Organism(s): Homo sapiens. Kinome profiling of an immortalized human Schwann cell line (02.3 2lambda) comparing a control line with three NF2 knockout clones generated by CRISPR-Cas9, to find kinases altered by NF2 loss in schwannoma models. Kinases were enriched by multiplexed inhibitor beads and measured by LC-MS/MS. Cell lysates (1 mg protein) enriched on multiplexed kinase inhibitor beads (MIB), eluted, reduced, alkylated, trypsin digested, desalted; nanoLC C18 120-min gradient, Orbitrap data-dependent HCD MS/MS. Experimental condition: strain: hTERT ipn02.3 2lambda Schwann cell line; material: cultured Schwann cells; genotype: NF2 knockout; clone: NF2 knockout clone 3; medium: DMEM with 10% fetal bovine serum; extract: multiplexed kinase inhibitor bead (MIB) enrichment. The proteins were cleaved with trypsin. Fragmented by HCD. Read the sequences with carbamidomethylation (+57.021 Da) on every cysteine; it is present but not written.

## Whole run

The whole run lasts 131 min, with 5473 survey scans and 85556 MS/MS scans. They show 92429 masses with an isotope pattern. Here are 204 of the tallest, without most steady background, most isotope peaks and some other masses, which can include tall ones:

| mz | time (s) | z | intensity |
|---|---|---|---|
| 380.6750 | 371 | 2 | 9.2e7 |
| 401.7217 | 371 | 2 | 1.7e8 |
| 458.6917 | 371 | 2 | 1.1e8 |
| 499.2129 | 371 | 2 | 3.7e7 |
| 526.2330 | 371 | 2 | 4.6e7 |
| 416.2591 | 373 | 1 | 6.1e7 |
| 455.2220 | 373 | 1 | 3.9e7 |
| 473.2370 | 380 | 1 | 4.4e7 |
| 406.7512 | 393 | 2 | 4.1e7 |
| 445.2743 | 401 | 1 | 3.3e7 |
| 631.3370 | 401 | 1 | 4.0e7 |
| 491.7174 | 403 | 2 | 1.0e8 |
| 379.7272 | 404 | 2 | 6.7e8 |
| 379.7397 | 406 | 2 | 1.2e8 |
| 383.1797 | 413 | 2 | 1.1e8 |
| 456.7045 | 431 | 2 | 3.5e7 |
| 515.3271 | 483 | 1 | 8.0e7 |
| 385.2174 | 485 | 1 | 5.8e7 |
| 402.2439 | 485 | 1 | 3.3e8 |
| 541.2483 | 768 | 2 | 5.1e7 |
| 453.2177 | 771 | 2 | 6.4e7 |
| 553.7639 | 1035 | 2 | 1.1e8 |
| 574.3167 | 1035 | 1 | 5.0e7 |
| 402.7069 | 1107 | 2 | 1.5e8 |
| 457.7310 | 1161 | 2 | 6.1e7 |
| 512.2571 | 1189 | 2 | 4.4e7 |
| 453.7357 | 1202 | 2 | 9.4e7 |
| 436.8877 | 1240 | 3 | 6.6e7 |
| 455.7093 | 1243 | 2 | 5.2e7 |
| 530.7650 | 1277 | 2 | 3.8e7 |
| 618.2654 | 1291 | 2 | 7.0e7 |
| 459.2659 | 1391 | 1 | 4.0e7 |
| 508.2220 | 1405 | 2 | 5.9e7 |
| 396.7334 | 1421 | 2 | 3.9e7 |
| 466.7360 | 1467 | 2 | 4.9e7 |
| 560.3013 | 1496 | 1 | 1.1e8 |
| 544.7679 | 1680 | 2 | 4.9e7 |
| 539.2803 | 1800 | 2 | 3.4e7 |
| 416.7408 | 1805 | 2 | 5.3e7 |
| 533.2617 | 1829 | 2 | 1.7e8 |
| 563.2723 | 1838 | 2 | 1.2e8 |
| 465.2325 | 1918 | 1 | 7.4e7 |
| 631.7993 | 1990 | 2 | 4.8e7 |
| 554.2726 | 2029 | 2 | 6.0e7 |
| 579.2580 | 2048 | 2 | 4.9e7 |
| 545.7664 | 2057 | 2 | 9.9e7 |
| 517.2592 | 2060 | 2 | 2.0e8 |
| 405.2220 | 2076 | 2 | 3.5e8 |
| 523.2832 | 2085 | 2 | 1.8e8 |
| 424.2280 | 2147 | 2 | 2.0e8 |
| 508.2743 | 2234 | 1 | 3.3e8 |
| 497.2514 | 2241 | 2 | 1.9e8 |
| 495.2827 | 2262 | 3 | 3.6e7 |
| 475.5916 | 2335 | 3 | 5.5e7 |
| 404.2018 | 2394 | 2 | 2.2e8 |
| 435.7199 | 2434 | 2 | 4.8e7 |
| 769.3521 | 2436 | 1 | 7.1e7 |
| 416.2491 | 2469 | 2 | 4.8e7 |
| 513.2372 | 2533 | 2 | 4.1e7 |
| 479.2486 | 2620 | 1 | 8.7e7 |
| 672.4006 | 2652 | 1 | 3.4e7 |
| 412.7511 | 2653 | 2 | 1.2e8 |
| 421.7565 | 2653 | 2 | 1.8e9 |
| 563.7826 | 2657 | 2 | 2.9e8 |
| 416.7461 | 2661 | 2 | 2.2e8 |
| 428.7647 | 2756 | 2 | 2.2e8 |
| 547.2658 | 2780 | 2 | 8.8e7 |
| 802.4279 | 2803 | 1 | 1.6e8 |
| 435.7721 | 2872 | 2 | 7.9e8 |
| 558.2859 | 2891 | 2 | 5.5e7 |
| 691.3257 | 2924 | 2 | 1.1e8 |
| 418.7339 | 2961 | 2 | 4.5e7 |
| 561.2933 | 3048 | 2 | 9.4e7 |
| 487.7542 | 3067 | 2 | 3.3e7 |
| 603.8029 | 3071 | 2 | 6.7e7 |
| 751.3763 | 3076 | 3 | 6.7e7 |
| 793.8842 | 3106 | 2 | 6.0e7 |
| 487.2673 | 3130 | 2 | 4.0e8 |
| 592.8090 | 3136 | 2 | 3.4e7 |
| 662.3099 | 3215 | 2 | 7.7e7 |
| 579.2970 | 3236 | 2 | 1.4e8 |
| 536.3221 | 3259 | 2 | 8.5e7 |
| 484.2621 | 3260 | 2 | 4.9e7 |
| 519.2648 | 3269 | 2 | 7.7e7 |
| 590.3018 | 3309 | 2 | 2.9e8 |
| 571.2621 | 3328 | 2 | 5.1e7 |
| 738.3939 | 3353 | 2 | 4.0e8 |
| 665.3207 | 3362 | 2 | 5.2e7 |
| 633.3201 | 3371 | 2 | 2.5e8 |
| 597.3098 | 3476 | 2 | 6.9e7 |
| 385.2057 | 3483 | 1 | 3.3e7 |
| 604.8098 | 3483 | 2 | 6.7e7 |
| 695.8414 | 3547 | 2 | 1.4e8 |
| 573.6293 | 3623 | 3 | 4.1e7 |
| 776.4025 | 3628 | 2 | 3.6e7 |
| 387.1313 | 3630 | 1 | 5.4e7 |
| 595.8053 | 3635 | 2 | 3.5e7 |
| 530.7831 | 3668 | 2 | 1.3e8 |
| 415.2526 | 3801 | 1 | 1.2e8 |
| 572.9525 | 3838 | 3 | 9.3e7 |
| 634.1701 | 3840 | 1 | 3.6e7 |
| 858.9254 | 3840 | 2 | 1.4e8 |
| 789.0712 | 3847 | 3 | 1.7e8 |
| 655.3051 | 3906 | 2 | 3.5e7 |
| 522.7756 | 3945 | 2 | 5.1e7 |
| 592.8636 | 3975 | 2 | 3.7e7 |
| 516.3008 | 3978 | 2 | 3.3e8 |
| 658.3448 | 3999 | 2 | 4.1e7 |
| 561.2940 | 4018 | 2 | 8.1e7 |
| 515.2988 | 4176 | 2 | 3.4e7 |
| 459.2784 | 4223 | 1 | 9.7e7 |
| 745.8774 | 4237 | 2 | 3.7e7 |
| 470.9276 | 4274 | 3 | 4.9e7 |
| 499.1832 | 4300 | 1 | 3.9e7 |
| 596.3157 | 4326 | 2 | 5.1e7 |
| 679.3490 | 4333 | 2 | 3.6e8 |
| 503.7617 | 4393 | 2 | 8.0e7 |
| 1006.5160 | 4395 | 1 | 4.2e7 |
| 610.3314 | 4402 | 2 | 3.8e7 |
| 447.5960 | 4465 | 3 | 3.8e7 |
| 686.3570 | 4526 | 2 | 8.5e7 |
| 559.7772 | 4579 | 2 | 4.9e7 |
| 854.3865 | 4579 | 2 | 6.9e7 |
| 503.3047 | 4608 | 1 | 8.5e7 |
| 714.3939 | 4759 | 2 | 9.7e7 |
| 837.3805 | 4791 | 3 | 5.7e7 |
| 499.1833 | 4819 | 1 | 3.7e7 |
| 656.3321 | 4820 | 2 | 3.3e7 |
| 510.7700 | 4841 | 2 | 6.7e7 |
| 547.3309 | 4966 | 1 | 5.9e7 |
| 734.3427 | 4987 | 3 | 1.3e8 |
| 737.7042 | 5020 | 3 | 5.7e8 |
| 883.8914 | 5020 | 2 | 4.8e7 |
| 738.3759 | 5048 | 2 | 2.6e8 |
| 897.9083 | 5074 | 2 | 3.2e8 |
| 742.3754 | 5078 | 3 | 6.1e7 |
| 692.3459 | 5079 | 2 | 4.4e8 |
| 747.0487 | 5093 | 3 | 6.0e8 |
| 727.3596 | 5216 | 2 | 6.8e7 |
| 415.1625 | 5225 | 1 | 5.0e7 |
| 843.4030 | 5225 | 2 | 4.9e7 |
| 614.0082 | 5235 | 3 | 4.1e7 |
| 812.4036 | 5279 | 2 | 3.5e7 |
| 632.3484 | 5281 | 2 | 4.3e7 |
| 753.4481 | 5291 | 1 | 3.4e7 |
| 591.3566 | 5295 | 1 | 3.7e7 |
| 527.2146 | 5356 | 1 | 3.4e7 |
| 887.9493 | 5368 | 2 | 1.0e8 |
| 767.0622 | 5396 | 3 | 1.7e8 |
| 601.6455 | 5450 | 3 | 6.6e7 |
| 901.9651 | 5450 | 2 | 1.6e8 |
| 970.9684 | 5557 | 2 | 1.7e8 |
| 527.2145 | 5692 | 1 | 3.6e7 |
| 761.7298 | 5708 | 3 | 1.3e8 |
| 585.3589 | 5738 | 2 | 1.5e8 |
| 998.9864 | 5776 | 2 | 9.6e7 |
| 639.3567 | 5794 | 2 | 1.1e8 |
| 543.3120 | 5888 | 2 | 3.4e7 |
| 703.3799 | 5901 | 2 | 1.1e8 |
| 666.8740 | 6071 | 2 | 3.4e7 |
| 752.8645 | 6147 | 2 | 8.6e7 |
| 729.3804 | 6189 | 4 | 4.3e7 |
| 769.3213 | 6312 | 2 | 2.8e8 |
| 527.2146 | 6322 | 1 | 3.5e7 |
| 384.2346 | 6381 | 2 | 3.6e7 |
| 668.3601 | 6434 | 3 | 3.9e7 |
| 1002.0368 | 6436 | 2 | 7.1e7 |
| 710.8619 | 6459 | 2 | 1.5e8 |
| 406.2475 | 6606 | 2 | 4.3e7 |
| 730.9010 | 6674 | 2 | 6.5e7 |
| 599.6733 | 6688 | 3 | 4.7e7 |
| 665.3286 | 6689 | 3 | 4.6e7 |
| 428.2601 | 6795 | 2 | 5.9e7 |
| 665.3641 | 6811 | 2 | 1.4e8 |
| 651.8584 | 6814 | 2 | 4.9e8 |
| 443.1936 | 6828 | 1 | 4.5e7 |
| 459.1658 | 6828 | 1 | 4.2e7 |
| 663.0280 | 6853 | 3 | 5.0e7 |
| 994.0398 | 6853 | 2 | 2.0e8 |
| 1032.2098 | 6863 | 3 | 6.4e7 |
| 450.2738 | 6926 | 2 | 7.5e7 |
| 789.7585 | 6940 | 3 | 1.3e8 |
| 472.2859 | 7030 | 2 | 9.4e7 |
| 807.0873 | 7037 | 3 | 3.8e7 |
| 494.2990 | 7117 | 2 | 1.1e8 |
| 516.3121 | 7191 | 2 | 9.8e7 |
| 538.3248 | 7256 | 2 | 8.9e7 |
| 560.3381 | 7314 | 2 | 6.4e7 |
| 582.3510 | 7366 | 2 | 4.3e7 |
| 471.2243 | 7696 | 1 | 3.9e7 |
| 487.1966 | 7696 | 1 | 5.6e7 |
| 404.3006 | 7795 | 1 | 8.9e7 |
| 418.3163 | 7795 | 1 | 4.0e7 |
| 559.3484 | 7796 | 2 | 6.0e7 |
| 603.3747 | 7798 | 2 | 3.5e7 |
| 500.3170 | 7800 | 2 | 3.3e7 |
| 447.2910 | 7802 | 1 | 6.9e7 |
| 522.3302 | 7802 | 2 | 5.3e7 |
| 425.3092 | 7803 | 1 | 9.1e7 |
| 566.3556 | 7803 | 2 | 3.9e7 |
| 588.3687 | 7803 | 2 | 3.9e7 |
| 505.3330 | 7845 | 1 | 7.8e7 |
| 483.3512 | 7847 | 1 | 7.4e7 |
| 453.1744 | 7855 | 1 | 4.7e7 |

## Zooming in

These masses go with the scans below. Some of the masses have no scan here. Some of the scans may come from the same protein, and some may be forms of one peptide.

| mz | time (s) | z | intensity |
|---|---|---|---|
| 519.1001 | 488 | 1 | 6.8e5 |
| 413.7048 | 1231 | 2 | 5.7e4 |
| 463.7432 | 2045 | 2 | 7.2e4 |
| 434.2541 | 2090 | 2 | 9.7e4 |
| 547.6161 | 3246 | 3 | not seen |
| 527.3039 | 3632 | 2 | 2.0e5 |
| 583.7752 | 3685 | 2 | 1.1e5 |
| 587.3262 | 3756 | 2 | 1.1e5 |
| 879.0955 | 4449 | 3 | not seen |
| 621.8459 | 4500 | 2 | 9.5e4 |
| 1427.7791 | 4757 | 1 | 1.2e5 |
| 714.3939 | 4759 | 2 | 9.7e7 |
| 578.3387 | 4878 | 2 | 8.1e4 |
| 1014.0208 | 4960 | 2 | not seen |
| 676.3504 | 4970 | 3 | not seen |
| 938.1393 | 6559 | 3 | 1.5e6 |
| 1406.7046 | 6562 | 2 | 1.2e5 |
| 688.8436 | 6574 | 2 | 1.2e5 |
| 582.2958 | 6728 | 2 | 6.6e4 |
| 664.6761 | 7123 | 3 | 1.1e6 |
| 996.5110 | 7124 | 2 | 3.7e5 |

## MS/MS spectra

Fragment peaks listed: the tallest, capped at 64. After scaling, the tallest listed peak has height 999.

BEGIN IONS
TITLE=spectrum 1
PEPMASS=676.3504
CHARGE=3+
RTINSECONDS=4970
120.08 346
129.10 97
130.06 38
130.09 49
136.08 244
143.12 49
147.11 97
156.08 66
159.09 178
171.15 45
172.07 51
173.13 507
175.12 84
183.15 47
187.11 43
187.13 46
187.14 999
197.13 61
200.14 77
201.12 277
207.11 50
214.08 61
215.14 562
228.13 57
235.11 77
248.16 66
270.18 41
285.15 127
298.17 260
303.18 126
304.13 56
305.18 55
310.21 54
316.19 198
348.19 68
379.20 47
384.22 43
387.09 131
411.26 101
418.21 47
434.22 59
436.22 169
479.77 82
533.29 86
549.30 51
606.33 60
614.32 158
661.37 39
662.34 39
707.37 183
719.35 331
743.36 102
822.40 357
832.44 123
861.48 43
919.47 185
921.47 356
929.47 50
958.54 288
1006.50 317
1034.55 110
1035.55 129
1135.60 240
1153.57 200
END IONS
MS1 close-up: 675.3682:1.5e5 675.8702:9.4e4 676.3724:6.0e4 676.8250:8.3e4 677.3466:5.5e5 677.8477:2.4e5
Labelled peaks: 172.07 b2 | 175.12 y1 | 285.15 b3 | 303.18 y2 | 384.22 b4 | 418.21 y3 | 614.32 y5 | 743.36 y6 | 822.40 y15(2+) | 929.47 y8
Interpretation: NGLVVSSVDVQSVEPVDQR
Posterior probability: 90%
From: Major vault protein (MVP, Q14764)

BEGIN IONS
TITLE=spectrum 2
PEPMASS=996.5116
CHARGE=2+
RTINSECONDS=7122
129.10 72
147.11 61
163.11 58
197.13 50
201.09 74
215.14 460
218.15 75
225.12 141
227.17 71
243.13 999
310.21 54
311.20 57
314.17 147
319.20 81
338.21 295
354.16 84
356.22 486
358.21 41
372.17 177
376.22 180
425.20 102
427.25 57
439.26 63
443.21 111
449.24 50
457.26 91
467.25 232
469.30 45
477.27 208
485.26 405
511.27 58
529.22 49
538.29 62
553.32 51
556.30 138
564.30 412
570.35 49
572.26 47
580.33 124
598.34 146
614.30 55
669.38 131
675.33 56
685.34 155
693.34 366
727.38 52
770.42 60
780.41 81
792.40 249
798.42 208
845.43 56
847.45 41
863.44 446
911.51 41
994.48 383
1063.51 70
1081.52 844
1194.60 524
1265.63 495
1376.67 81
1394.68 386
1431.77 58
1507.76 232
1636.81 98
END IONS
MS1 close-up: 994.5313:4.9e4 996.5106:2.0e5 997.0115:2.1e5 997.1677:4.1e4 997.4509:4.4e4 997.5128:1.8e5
Labelled peaks: 129.10 y1-18 | 147.11 y1 | 201.09 int EA | 215.14 a2 | 218.15 y2 | 225.12 b2-18 | 227.17 int LL | 243.13 b2 | 314.17 int LEA | 319.20 y3 | 338.21 b3-18 | 354.16 int ELE-18 | 356.22 b3 | 358.21 y4-18 | 372.17 int ELE | 376.22 y4 | 427.25 int LEAL | 443.21 int ELEA | 457.26 a4 | 467.25 b4-18 | 469.30 int LLEL | 477.27 y5 | 485.26 b4 | 564.30 y6 | 570.35 a5 | 580.33 b5-18 | 598.34 b5 | 675.33 y7-18 | 693.34 y7 | 727.38 b6 | 770.42 a7 | 780.41 b7-18 | 792.40 y8 | 798.42 b7 | 845.43 y9-18 | 863.44 y9 | 911.51 b8 | 994.48 y10 | 1063.51 y11-18 | 1081.52 y11 | 1194.60 y12 | 1265.63 y13 | 1376.67 y14-18 | 1394.68 y14 | 1507.76 y15 | 1636.81 y16
Interpretation: ELLELEALSMAVESTGTAK
Posterior probability: 99%
From: Major vault protein (MVP, Q14764)

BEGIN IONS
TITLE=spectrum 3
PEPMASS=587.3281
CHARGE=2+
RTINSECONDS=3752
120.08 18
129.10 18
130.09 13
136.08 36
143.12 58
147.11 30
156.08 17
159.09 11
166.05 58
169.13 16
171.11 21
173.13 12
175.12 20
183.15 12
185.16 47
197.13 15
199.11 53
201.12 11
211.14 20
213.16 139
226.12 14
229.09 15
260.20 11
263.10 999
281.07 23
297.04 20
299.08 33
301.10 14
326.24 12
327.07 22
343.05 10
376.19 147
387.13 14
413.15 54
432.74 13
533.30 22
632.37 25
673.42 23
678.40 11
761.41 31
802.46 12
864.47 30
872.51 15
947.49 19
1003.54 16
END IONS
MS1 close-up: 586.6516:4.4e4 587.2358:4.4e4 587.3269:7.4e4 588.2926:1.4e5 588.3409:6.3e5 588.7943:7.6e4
Labelled peaks: 129.10 y1-18 | 130.09 y1-17 | 143.12 a2 | 147.11 y1 | 171.11 b2 | 260.20 y2 | 673.42 y6 | 802.46 y7 | 1003.54 y9
Interpretation: GLSNESVNLLK
Posterior probability: 90%
From: eIF-2-alpha kinase GCN2 (EIF2AK4, Q9P2K8)
Probably mixed in: NNWEVSALSR, charge 2, m/z 588.29; its peaks: 175.12 y1 | 229.09 b2 | 533.30 y5 | 632.37 y6 | 761.41 y7 | 947.49 y8

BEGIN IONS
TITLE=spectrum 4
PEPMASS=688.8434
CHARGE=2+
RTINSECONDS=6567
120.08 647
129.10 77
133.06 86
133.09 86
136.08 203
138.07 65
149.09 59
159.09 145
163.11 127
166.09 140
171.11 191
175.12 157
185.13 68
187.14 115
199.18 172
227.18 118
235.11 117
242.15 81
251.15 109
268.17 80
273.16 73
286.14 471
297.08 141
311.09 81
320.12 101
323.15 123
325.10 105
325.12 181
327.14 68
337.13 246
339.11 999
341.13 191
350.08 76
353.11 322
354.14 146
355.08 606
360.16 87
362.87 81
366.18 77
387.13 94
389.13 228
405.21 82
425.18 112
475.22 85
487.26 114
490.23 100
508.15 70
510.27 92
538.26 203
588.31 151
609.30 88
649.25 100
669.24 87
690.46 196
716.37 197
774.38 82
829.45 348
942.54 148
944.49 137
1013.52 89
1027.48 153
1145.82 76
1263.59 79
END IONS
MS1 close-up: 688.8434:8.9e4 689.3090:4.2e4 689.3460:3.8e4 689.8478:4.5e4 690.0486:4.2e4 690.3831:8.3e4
Labelled peaks: 120.08 Imm-F | 166.09 y1 | 171.11 b2 | 242.15 int GLA | 286.14 b3 | 320.12 int GDF | 354.14 int TDH | 366.18 int DHL | 425.18 int ATDH | 487.26 y4 | 490.23 b5 | 774.38 y7 | 944.49 y9 | 1027.48 b10 | 1263.59 y12
Interpretation: IGDFGLATDHLAF
Posterior probability: 99%
From: eIF-2-alpha kinase GCN2 (EIF2AK4, Q9P2K8)

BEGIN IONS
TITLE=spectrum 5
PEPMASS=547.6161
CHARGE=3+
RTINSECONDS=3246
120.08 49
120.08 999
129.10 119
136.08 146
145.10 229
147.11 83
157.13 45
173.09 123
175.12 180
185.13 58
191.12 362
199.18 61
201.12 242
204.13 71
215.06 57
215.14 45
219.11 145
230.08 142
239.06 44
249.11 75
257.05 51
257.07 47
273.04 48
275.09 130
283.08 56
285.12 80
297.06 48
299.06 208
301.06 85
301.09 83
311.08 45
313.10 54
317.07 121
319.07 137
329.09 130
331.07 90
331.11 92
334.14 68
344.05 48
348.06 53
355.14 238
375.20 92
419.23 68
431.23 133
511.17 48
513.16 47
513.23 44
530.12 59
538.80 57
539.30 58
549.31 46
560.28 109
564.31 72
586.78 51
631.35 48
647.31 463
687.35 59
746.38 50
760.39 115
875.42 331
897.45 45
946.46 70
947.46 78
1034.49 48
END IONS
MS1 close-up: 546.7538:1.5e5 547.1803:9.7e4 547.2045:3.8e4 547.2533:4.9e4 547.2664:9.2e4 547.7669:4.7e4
Labelled peaks: 120.08 Imm-F | 129.10 y1-18 | 145.10 a2 | 147.11 y1 | 173.09 b2 | 204.13 y2 | 375.20 y4 | 1034.49 y11
Interpretation: TAAILHGGSPDFVGNGK
Posterior probability: 90%
From: eIF-2-alpha kinase GCN2 (EIF2AK4, Q9P2K8)
Probably mixed in: FADLSEAANR, charge 2, m/z 547.26; its peaks: 175.12 y1 | 219.11 b2 | 334.14 b3 | 431.23 y4 | 560.28 y5 | 647.31 y6 | 760.39 y7 | 875.42 y8 | 946.46 y9

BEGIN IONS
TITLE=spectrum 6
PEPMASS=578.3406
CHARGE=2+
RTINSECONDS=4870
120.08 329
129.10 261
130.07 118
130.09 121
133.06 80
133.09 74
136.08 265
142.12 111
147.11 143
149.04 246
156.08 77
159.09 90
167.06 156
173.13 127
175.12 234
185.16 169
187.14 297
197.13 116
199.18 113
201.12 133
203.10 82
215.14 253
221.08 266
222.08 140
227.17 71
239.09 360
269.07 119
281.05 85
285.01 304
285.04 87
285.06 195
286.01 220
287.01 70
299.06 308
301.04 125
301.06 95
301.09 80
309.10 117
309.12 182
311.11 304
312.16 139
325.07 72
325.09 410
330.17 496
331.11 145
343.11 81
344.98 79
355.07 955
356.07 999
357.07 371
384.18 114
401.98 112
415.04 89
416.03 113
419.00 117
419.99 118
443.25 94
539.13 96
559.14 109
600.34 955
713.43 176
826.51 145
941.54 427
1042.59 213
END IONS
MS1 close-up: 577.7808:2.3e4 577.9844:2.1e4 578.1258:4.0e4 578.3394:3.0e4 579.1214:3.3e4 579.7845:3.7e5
Labelled peaks: 175.12 y1 | 187.14 a2 | 197.13 b2-18 | 215.14 b2 | 312.16 b3-18 | 330.17 b3 | 443.25 b4 | 600.34 y5 | 713.43 y6 | 826.51 y7 | 941.54 y8 | 1042.59 y9
Interpretation: ITDLLPNITR
Posterior probability: 99%
From: Man(5)GlcNAc(2)-PP-dolichol translocation protein RFT1 (RFT1, Q96AA3)

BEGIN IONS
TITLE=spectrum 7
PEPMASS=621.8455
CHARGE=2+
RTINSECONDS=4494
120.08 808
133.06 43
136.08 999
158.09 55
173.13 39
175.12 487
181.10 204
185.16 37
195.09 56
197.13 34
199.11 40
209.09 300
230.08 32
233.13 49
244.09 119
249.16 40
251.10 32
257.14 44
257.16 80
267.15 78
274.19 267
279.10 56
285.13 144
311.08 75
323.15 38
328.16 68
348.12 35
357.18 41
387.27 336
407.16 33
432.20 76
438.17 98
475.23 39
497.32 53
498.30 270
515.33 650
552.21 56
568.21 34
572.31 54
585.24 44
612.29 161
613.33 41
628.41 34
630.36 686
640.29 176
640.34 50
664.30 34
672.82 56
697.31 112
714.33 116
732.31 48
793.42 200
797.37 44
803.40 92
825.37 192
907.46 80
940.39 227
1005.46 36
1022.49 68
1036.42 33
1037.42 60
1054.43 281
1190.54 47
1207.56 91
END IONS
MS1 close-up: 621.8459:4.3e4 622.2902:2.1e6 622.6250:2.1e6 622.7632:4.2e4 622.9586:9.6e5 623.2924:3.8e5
Labelled peaks: 158.09 y1-17 | 175.12 y1 | 257.16 b2 | 498.30 b4 | 613.33 b5 | 630.36 y5
Interpretation: QKLQDLNDLR
Posterior probability: 75%
Also possible: another sequence or form (25%)
From: Protein Hook homolog 1 (HOOK1, Q9UJC3), if the peptide is right
Probably mixed in: EPFFHGQDNYDQLVR, charge 3, m/z 622.29; its peaks: 274.19 y2 | 387.27 y3 | 515.33 y4 | 793.42 y6 | 907.46 y7 | 1022.49 y8 | 1207.56 y10

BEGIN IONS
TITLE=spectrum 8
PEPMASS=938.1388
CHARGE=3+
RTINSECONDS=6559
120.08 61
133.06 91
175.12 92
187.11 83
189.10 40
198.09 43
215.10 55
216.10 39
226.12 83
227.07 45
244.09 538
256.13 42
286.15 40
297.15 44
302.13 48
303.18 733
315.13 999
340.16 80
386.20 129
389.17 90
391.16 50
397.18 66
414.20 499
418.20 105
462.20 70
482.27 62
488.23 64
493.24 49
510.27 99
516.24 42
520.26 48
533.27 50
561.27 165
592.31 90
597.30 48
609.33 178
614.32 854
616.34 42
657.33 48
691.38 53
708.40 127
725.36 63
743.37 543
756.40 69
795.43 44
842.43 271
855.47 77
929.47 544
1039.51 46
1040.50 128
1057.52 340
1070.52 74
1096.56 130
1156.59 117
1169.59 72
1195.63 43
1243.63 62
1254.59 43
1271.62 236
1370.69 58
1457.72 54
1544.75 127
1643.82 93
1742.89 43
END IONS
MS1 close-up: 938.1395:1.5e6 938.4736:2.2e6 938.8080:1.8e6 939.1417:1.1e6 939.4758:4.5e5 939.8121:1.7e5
Relative to scan 1, the neutral mass is about 785.37 Da heavier. The peaks in common include that scan's y1, y2, y3, y5, y6 and y8. Moved by the same mass: that scan's b3 to 1070.52 (b10 here), b4 to 1169.59 (b11 here).
Labelled peaks: 120.08 Imm-F | 175.12 y1 | 187.11 int VS | 215.10 int VD | 216.10 a2 | 226.12 int PQ | 227.07 b2-17 | 244.09 b2 | 286.15 y2-17 | 302.13 int SVD | 303.18 y2 | 315.13 b3 | 340.16 int PQN | 386.20 a4 | 389.17 int SSVD | 414.20 b4 | 418.20 y3 | 510.27 int PQNGL | 520.26 y9-18(2+) | 533.27 a5 | 561.27 b5 | 597.30 y5-17 | 609.33 int PQNGLV | 614.32 y5 | 725.36 y6-18 | 743.37 y6 | 842.43 y7 | 929.47 y8 | 1039.51 y9-18 | 1040.50 y9-17 | 1057.52 y9 | 1070.52 b10 | 1156.59 y10 | 1169.59 b11 | 1254.59 y11-17 | 1271.62 y11 | 1370.69 y12 | 1457.72 y13 | 1544.75 y14 | 1643.82 y15 | 1742.89 y16
Interpretation: DQAVFPQNGLVVSSVDVQSVEPVDQR
Posterior probability: 99%
From: Major vault protein (MVP, Q14764)

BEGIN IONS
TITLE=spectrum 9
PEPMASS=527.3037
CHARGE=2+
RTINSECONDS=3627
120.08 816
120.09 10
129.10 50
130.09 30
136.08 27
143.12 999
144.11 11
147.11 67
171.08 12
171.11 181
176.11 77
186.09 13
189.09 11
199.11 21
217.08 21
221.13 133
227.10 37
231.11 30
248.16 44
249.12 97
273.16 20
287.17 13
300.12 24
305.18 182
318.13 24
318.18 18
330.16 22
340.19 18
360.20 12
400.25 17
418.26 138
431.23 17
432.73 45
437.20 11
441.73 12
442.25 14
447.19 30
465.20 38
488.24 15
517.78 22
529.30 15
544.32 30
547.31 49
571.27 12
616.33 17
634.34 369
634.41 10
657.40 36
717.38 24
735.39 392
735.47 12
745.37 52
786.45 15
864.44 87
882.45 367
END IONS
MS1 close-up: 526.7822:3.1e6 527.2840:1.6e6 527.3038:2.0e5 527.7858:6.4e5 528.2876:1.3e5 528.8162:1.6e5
Labelled peaks: 143.12 a2 | 171.11 b2 | 340.19 int PEI | 360.20 y4 | 431.23 y5 | 442.25 y9(2+) | 544.32 y6 | 657.40 y7 | 786.45 y8
Interpretation: AVPEILAAGGR
Posterior probability: 99%
From: eIF-2-alpha kinase GCN2 (EIF2AK4, Q9P2K8)

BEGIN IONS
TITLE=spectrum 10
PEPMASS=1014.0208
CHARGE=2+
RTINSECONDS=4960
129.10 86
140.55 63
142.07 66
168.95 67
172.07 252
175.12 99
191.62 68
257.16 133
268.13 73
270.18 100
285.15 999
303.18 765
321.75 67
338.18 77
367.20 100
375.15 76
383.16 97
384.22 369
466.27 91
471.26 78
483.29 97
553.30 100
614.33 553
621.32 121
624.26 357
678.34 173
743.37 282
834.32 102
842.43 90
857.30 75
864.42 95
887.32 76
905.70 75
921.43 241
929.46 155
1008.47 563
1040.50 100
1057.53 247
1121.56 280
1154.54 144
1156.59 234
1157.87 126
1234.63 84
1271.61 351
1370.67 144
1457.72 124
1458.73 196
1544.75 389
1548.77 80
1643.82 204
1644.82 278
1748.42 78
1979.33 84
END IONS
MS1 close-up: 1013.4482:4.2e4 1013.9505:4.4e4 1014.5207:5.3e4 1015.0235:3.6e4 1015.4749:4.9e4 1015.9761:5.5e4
The same neutral mass as scan 1, in a different charge state and at about the same time. Shared peaks include scan 1's b2, b3, b4, y1, y2, y5, y6 and y8.
Labelled peaks: 172.07 b2 | 175.12 y1 | 257.16 a3 | 268.13 b3-17 | 270.18 int GLV | 285.15 b3 | 303.18 y2 | 367.20 b4-17 | 384.22 b4 | 466.27 b5-17 | 483.29 b5 | 553.30 b6-17 | 614.33 y5 | 743.37 y6 | 842.43 y7 | 929.46 y8 | 1040.50 y9-17 | 1057.53 y9 | 1156.59 y10 | 1271.61 y11 | 1370.67 y12 | 1457.72 y13 | 1458.73 y13 13C | 1544.75 y14 | 1643.82 y15 | 1644.82 y15 13C
Interpretation: NGLVVSSVDVQSVEPVDQR
Posterior probability: 99%
From: Major vault protein (MVP, Q14764)

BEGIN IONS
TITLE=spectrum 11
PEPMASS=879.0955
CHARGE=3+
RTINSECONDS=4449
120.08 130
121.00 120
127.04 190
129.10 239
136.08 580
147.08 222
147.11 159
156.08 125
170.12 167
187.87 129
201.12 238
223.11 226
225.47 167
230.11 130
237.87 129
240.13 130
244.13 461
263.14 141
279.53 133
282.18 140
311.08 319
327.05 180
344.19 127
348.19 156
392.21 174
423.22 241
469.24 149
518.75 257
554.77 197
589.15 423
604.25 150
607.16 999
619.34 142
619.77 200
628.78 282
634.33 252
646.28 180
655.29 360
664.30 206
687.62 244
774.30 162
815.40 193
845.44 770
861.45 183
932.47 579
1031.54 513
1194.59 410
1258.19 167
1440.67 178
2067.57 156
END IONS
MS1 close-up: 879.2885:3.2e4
Labelled peaks: 129.10 y1-18 | 136.08 Imm-Y | 147.11 y1 | 230.11 int GTA | 348.19 int ALY | 392.21 y4 | 423.22 y8(2+) | 619.34 y6 | 619.77 b13-18(2+) | 628.78 b13(2+) | 655.29 b14-18(2+) | 664.30 b14(2+) | 845.44 y8 | 932.47 y9 | 1031.54 y10 | 1194.59 y11 | 1440.67 b15
Interpretation: SDPSGHLTGM[+15.9949]VGTALYVSPEVQGSTK at M+1
Posterior probability: 90%
From: eIF-2-alpha kinase GCN2 (EIF2AK4, Q9P2K8)

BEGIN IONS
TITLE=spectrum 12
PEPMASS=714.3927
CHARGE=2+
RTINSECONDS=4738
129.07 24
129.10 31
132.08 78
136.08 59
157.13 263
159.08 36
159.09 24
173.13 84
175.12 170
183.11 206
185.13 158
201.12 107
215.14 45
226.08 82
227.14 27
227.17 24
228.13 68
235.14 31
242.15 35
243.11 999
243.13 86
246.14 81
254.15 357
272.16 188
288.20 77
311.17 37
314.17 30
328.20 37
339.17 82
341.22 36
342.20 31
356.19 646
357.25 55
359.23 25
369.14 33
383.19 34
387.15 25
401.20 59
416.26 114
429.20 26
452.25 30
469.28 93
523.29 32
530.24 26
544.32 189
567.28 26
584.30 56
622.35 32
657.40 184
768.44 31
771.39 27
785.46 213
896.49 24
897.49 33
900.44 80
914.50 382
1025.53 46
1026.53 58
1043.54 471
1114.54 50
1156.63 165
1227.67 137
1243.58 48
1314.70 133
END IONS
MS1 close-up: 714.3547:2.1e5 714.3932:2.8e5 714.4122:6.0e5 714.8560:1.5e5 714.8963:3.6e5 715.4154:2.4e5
Labelled peaks: 175.12 y1 | 242.15 b2 | 328.20 a3 | 339.17 b3-17 | 356.19 b3 | 416.26 y3 | 544.32 y4 | 657.40 y5 | 1314.70 y11
Interpretation: IQNNPFGIQIQR
Posterior probability: 98%
From: Probable maltase-glucoamylase 2 (MGAM2, Q2M2H8)
Probably mixed in: ALEDVDYVQTFK, charge 2, m/z 714.35; its peaks: 185.13 b2 | 314.17 b3 | 429.20 b4 | 523.29 y4 | 622.35 y5 | 900.44 y7 | 1114.54 y9 | 1243.58 y10

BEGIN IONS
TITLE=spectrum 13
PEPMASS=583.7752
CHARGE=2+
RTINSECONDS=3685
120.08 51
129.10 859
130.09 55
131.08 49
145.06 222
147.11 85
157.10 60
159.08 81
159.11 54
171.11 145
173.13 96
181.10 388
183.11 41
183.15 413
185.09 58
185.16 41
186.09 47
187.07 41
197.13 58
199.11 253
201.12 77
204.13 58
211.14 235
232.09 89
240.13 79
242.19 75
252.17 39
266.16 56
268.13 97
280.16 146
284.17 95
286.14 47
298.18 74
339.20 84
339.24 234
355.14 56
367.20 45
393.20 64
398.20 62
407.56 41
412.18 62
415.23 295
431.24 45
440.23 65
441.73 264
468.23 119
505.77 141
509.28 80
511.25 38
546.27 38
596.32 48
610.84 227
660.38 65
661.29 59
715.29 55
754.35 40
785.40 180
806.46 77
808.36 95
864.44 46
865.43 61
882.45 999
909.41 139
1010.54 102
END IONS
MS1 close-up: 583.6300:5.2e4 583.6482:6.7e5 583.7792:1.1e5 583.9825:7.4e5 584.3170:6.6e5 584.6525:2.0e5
Labelled peaks: 120.08 Imm-F | 129.10 y1-18 | 130.09 y1-17 | 131.08 a2 | 147.11 y1 | 159.08 b2 | 240.13 b3-18 | 266.16 y2-18 | 284.17 y2 | 431.24 y3 | 546.27 y4 | 661.29 y5 | 808.36 y6 | 909.41 y7
Interpretation: ASVTFDDFHK
Posterior probability: 90%
From: Major vault protein (MVP, Q14764)

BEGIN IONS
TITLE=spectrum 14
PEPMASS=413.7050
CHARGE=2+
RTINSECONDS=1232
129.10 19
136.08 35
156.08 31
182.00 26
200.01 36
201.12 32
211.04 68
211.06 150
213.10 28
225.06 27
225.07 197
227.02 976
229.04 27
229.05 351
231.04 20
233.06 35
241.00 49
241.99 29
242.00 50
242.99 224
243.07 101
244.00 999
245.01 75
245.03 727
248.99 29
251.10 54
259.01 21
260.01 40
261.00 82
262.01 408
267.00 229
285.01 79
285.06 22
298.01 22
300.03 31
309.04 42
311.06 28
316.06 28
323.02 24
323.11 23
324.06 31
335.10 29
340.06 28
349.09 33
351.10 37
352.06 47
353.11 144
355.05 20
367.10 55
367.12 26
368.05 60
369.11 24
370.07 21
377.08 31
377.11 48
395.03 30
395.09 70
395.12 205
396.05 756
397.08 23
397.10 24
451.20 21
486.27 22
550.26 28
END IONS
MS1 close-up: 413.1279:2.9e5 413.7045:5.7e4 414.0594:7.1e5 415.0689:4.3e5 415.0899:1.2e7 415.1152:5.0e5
Labelled peaks: -
Interpretation: no peptide assigned

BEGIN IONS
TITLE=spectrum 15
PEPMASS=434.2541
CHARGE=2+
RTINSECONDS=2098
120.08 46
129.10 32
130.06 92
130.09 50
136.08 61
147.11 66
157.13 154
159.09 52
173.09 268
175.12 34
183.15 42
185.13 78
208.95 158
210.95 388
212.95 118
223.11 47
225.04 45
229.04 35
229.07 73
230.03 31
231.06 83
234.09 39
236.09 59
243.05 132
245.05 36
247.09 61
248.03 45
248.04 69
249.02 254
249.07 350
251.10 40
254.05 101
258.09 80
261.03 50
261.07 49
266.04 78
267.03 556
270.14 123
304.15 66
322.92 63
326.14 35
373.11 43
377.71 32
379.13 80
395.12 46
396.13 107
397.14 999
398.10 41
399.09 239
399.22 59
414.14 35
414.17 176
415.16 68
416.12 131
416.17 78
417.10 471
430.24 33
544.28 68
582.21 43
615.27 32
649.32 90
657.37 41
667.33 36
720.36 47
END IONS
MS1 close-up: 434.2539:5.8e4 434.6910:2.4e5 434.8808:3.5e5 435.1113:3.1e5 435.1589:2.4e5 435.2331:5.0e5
Labelled peaks: 175.12 y1 | 183.15 a2 | 377.71 y7(2+) | 430.24 y4 | 544.28 y5 | 657.37 y6
Interpretation: IPINPASR
Posterior probability: 90%
From: eIF-2-alpha kinase GCN2 (EIF2AK4, Q9P2K8)

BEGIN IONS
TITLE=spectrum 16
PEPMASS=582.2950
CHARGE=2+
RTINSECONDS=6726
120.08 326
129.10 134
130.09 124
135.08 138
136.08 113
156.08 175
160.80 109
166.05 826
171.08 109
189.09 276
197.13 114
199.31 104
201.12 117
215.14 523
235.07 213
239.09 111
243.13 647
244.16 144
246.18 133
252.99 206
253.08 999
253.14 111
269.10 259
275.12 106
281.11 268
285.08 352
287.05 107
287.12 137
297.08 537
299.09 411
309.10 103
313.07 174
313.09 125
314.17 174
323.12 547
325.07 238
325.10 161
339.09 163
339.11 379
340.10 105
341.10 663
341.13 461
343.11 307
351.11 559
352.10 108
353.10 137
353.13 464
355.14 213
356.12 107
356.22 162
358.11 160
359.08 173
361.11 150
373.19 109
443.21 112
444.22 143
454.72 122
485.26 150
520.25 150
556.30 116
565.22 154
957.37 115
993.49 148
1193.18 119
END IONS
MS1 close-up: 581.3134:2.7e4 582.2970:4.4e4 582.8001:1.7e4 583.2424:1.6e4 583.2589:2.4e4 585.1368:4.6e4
Compared with scan 2, this peptide measures about 828.43 Da lighter. The peaks in common include that scan's b2, b3 and b4. Moved by the same mass: that scan's y10 to 166.05 (y1 here), y11 to 253.08 (y2 here).
Labelled peaks: 166.05 y1 | 189.09 y2-64 | 215.14 a2 | 235.07 y2-18 | 243.13 b2 | 253.08 y2 | 314.17 int LEA | 356.22 b3 | 443.21 int ELEA | 485.26 b4
Interpretation: ELLELEALSM[+15.9949]
Posterior probability: 98%
From: Major vault protein (MVP, Q14764)

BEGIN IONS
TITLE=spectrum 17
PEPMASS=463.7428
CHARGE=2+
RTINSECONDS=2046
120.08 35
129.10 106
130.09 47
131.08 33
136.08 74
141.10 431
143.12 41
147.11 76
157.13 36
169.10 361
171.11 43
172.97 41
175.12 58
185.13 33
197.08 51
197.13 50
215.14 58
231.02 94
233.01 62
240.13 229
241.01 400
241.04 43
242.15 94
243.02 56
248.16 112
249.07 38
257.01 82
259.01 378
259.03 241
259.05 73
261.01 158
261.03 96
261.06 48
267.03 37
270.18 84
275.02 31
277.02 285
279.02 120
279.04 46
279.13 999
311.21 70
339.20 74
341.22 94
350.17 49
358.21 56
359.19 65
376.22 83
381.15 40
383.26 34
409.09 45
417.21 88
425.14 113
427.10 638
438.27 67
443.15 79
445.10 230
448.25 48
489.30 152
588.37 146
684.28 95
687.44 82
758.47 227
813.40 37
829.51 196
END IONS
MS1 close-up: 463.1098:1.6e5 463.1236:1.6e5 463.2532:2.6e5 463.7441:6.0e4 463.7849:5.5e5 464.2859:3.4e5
Labelled peaks: 129.10 y1-18 | 130.09 y1-17 | 136.08 Imm-Y | 147.11 y1 | 197.13 b2-18 | 215.14 b2 | 813.40 y7
Interpretation: ITDYSISK
Posterior probability: 90%
From: eIF-2-alpha kinase GCN2 (EIF2AK4, Q9P2K8)

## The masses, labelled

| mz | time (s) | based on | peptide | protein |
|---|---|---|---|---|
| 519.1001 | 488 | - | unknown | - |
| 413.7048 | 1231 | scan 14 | unknown | - |
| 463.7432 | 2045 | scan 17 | ITDYSISK | EIF2AK4 |
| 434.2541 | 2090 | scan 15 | IPINPASR | EIF2AK4 |
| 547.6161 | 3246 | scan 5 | TAAILHGGSPDFVGNGK | EIF2AK4 |
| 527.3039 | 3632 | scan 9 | AVPEILAAGGR | EIF2AK4 |
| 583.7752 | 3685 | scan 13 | ASVTFDDFHK | MVP |
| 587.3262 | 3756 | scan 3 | GLSNESVNLLK | EIF2AK4 |
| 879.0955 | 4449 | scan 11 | SDPSGHLTGM[+15.9949]VGTALYVSPEVQGSTK at M+1 | EIF2AK4 |
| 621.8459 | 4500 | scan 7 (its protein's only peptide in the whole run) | QKLQDLNDLR (uncertain) | HOOK1, if the peptide is right (rests on one peptide) |
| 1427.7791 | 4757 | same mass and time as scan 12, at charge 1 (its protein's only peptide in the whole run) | IQNNPFGIQIQR | MGAM2 (rests on one peptide) |
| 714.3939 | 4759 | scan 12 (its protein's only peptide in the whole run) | IQNNPFGIQIQR | MGAM2 (rests on one peptide) |
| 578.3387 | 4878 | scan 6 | ITDLLPNITR | RFT1 |
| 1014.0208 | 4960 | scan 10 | NGLVVSSVDVQSVEPVDQR | MVP |
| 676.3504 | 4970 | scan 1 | NGLVVSSVDVQSVEPVDQR | MVP |
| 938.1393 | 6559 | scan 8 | DQAVFPQNGLVVSSVDVQSVEPVDQR | MVP |
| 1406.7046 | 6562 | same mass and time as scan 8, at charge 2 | DQAVFPQNGLVVSSVDVQSVEPVDQR | MVP |
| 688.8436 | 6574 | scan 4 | IGDFGLATDHLAF | EIF2AK4 |
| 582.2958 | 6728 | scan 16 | ELLELEALSM[+15.9949] | MVP |
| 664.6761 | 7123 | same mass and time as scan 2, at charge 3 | ELLELEALSMAVESTGTAK | MVP |
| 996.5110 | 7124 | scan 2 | ELLELEALSMAVESTGTAK | MVP |

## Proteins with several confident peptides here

- Scans 1, 2, 8, 10, 13 and 16: 5 peptides of Major vault protein (MVP, Q14764). These scans cover residues 584-593, 624-649 and 705-723 of its 893 residues.
- Scans 3, 4, 5, 9, 11, 15 and 17: 7 peptides of eIF-2-alpha kinase GCN2 (EIF2AK4, Q9P2K8). These scans cover residues 97-107, 222-238, 441-448, 621-628, 864-876, 892-917 and 1341-1351 of its 1649 residues.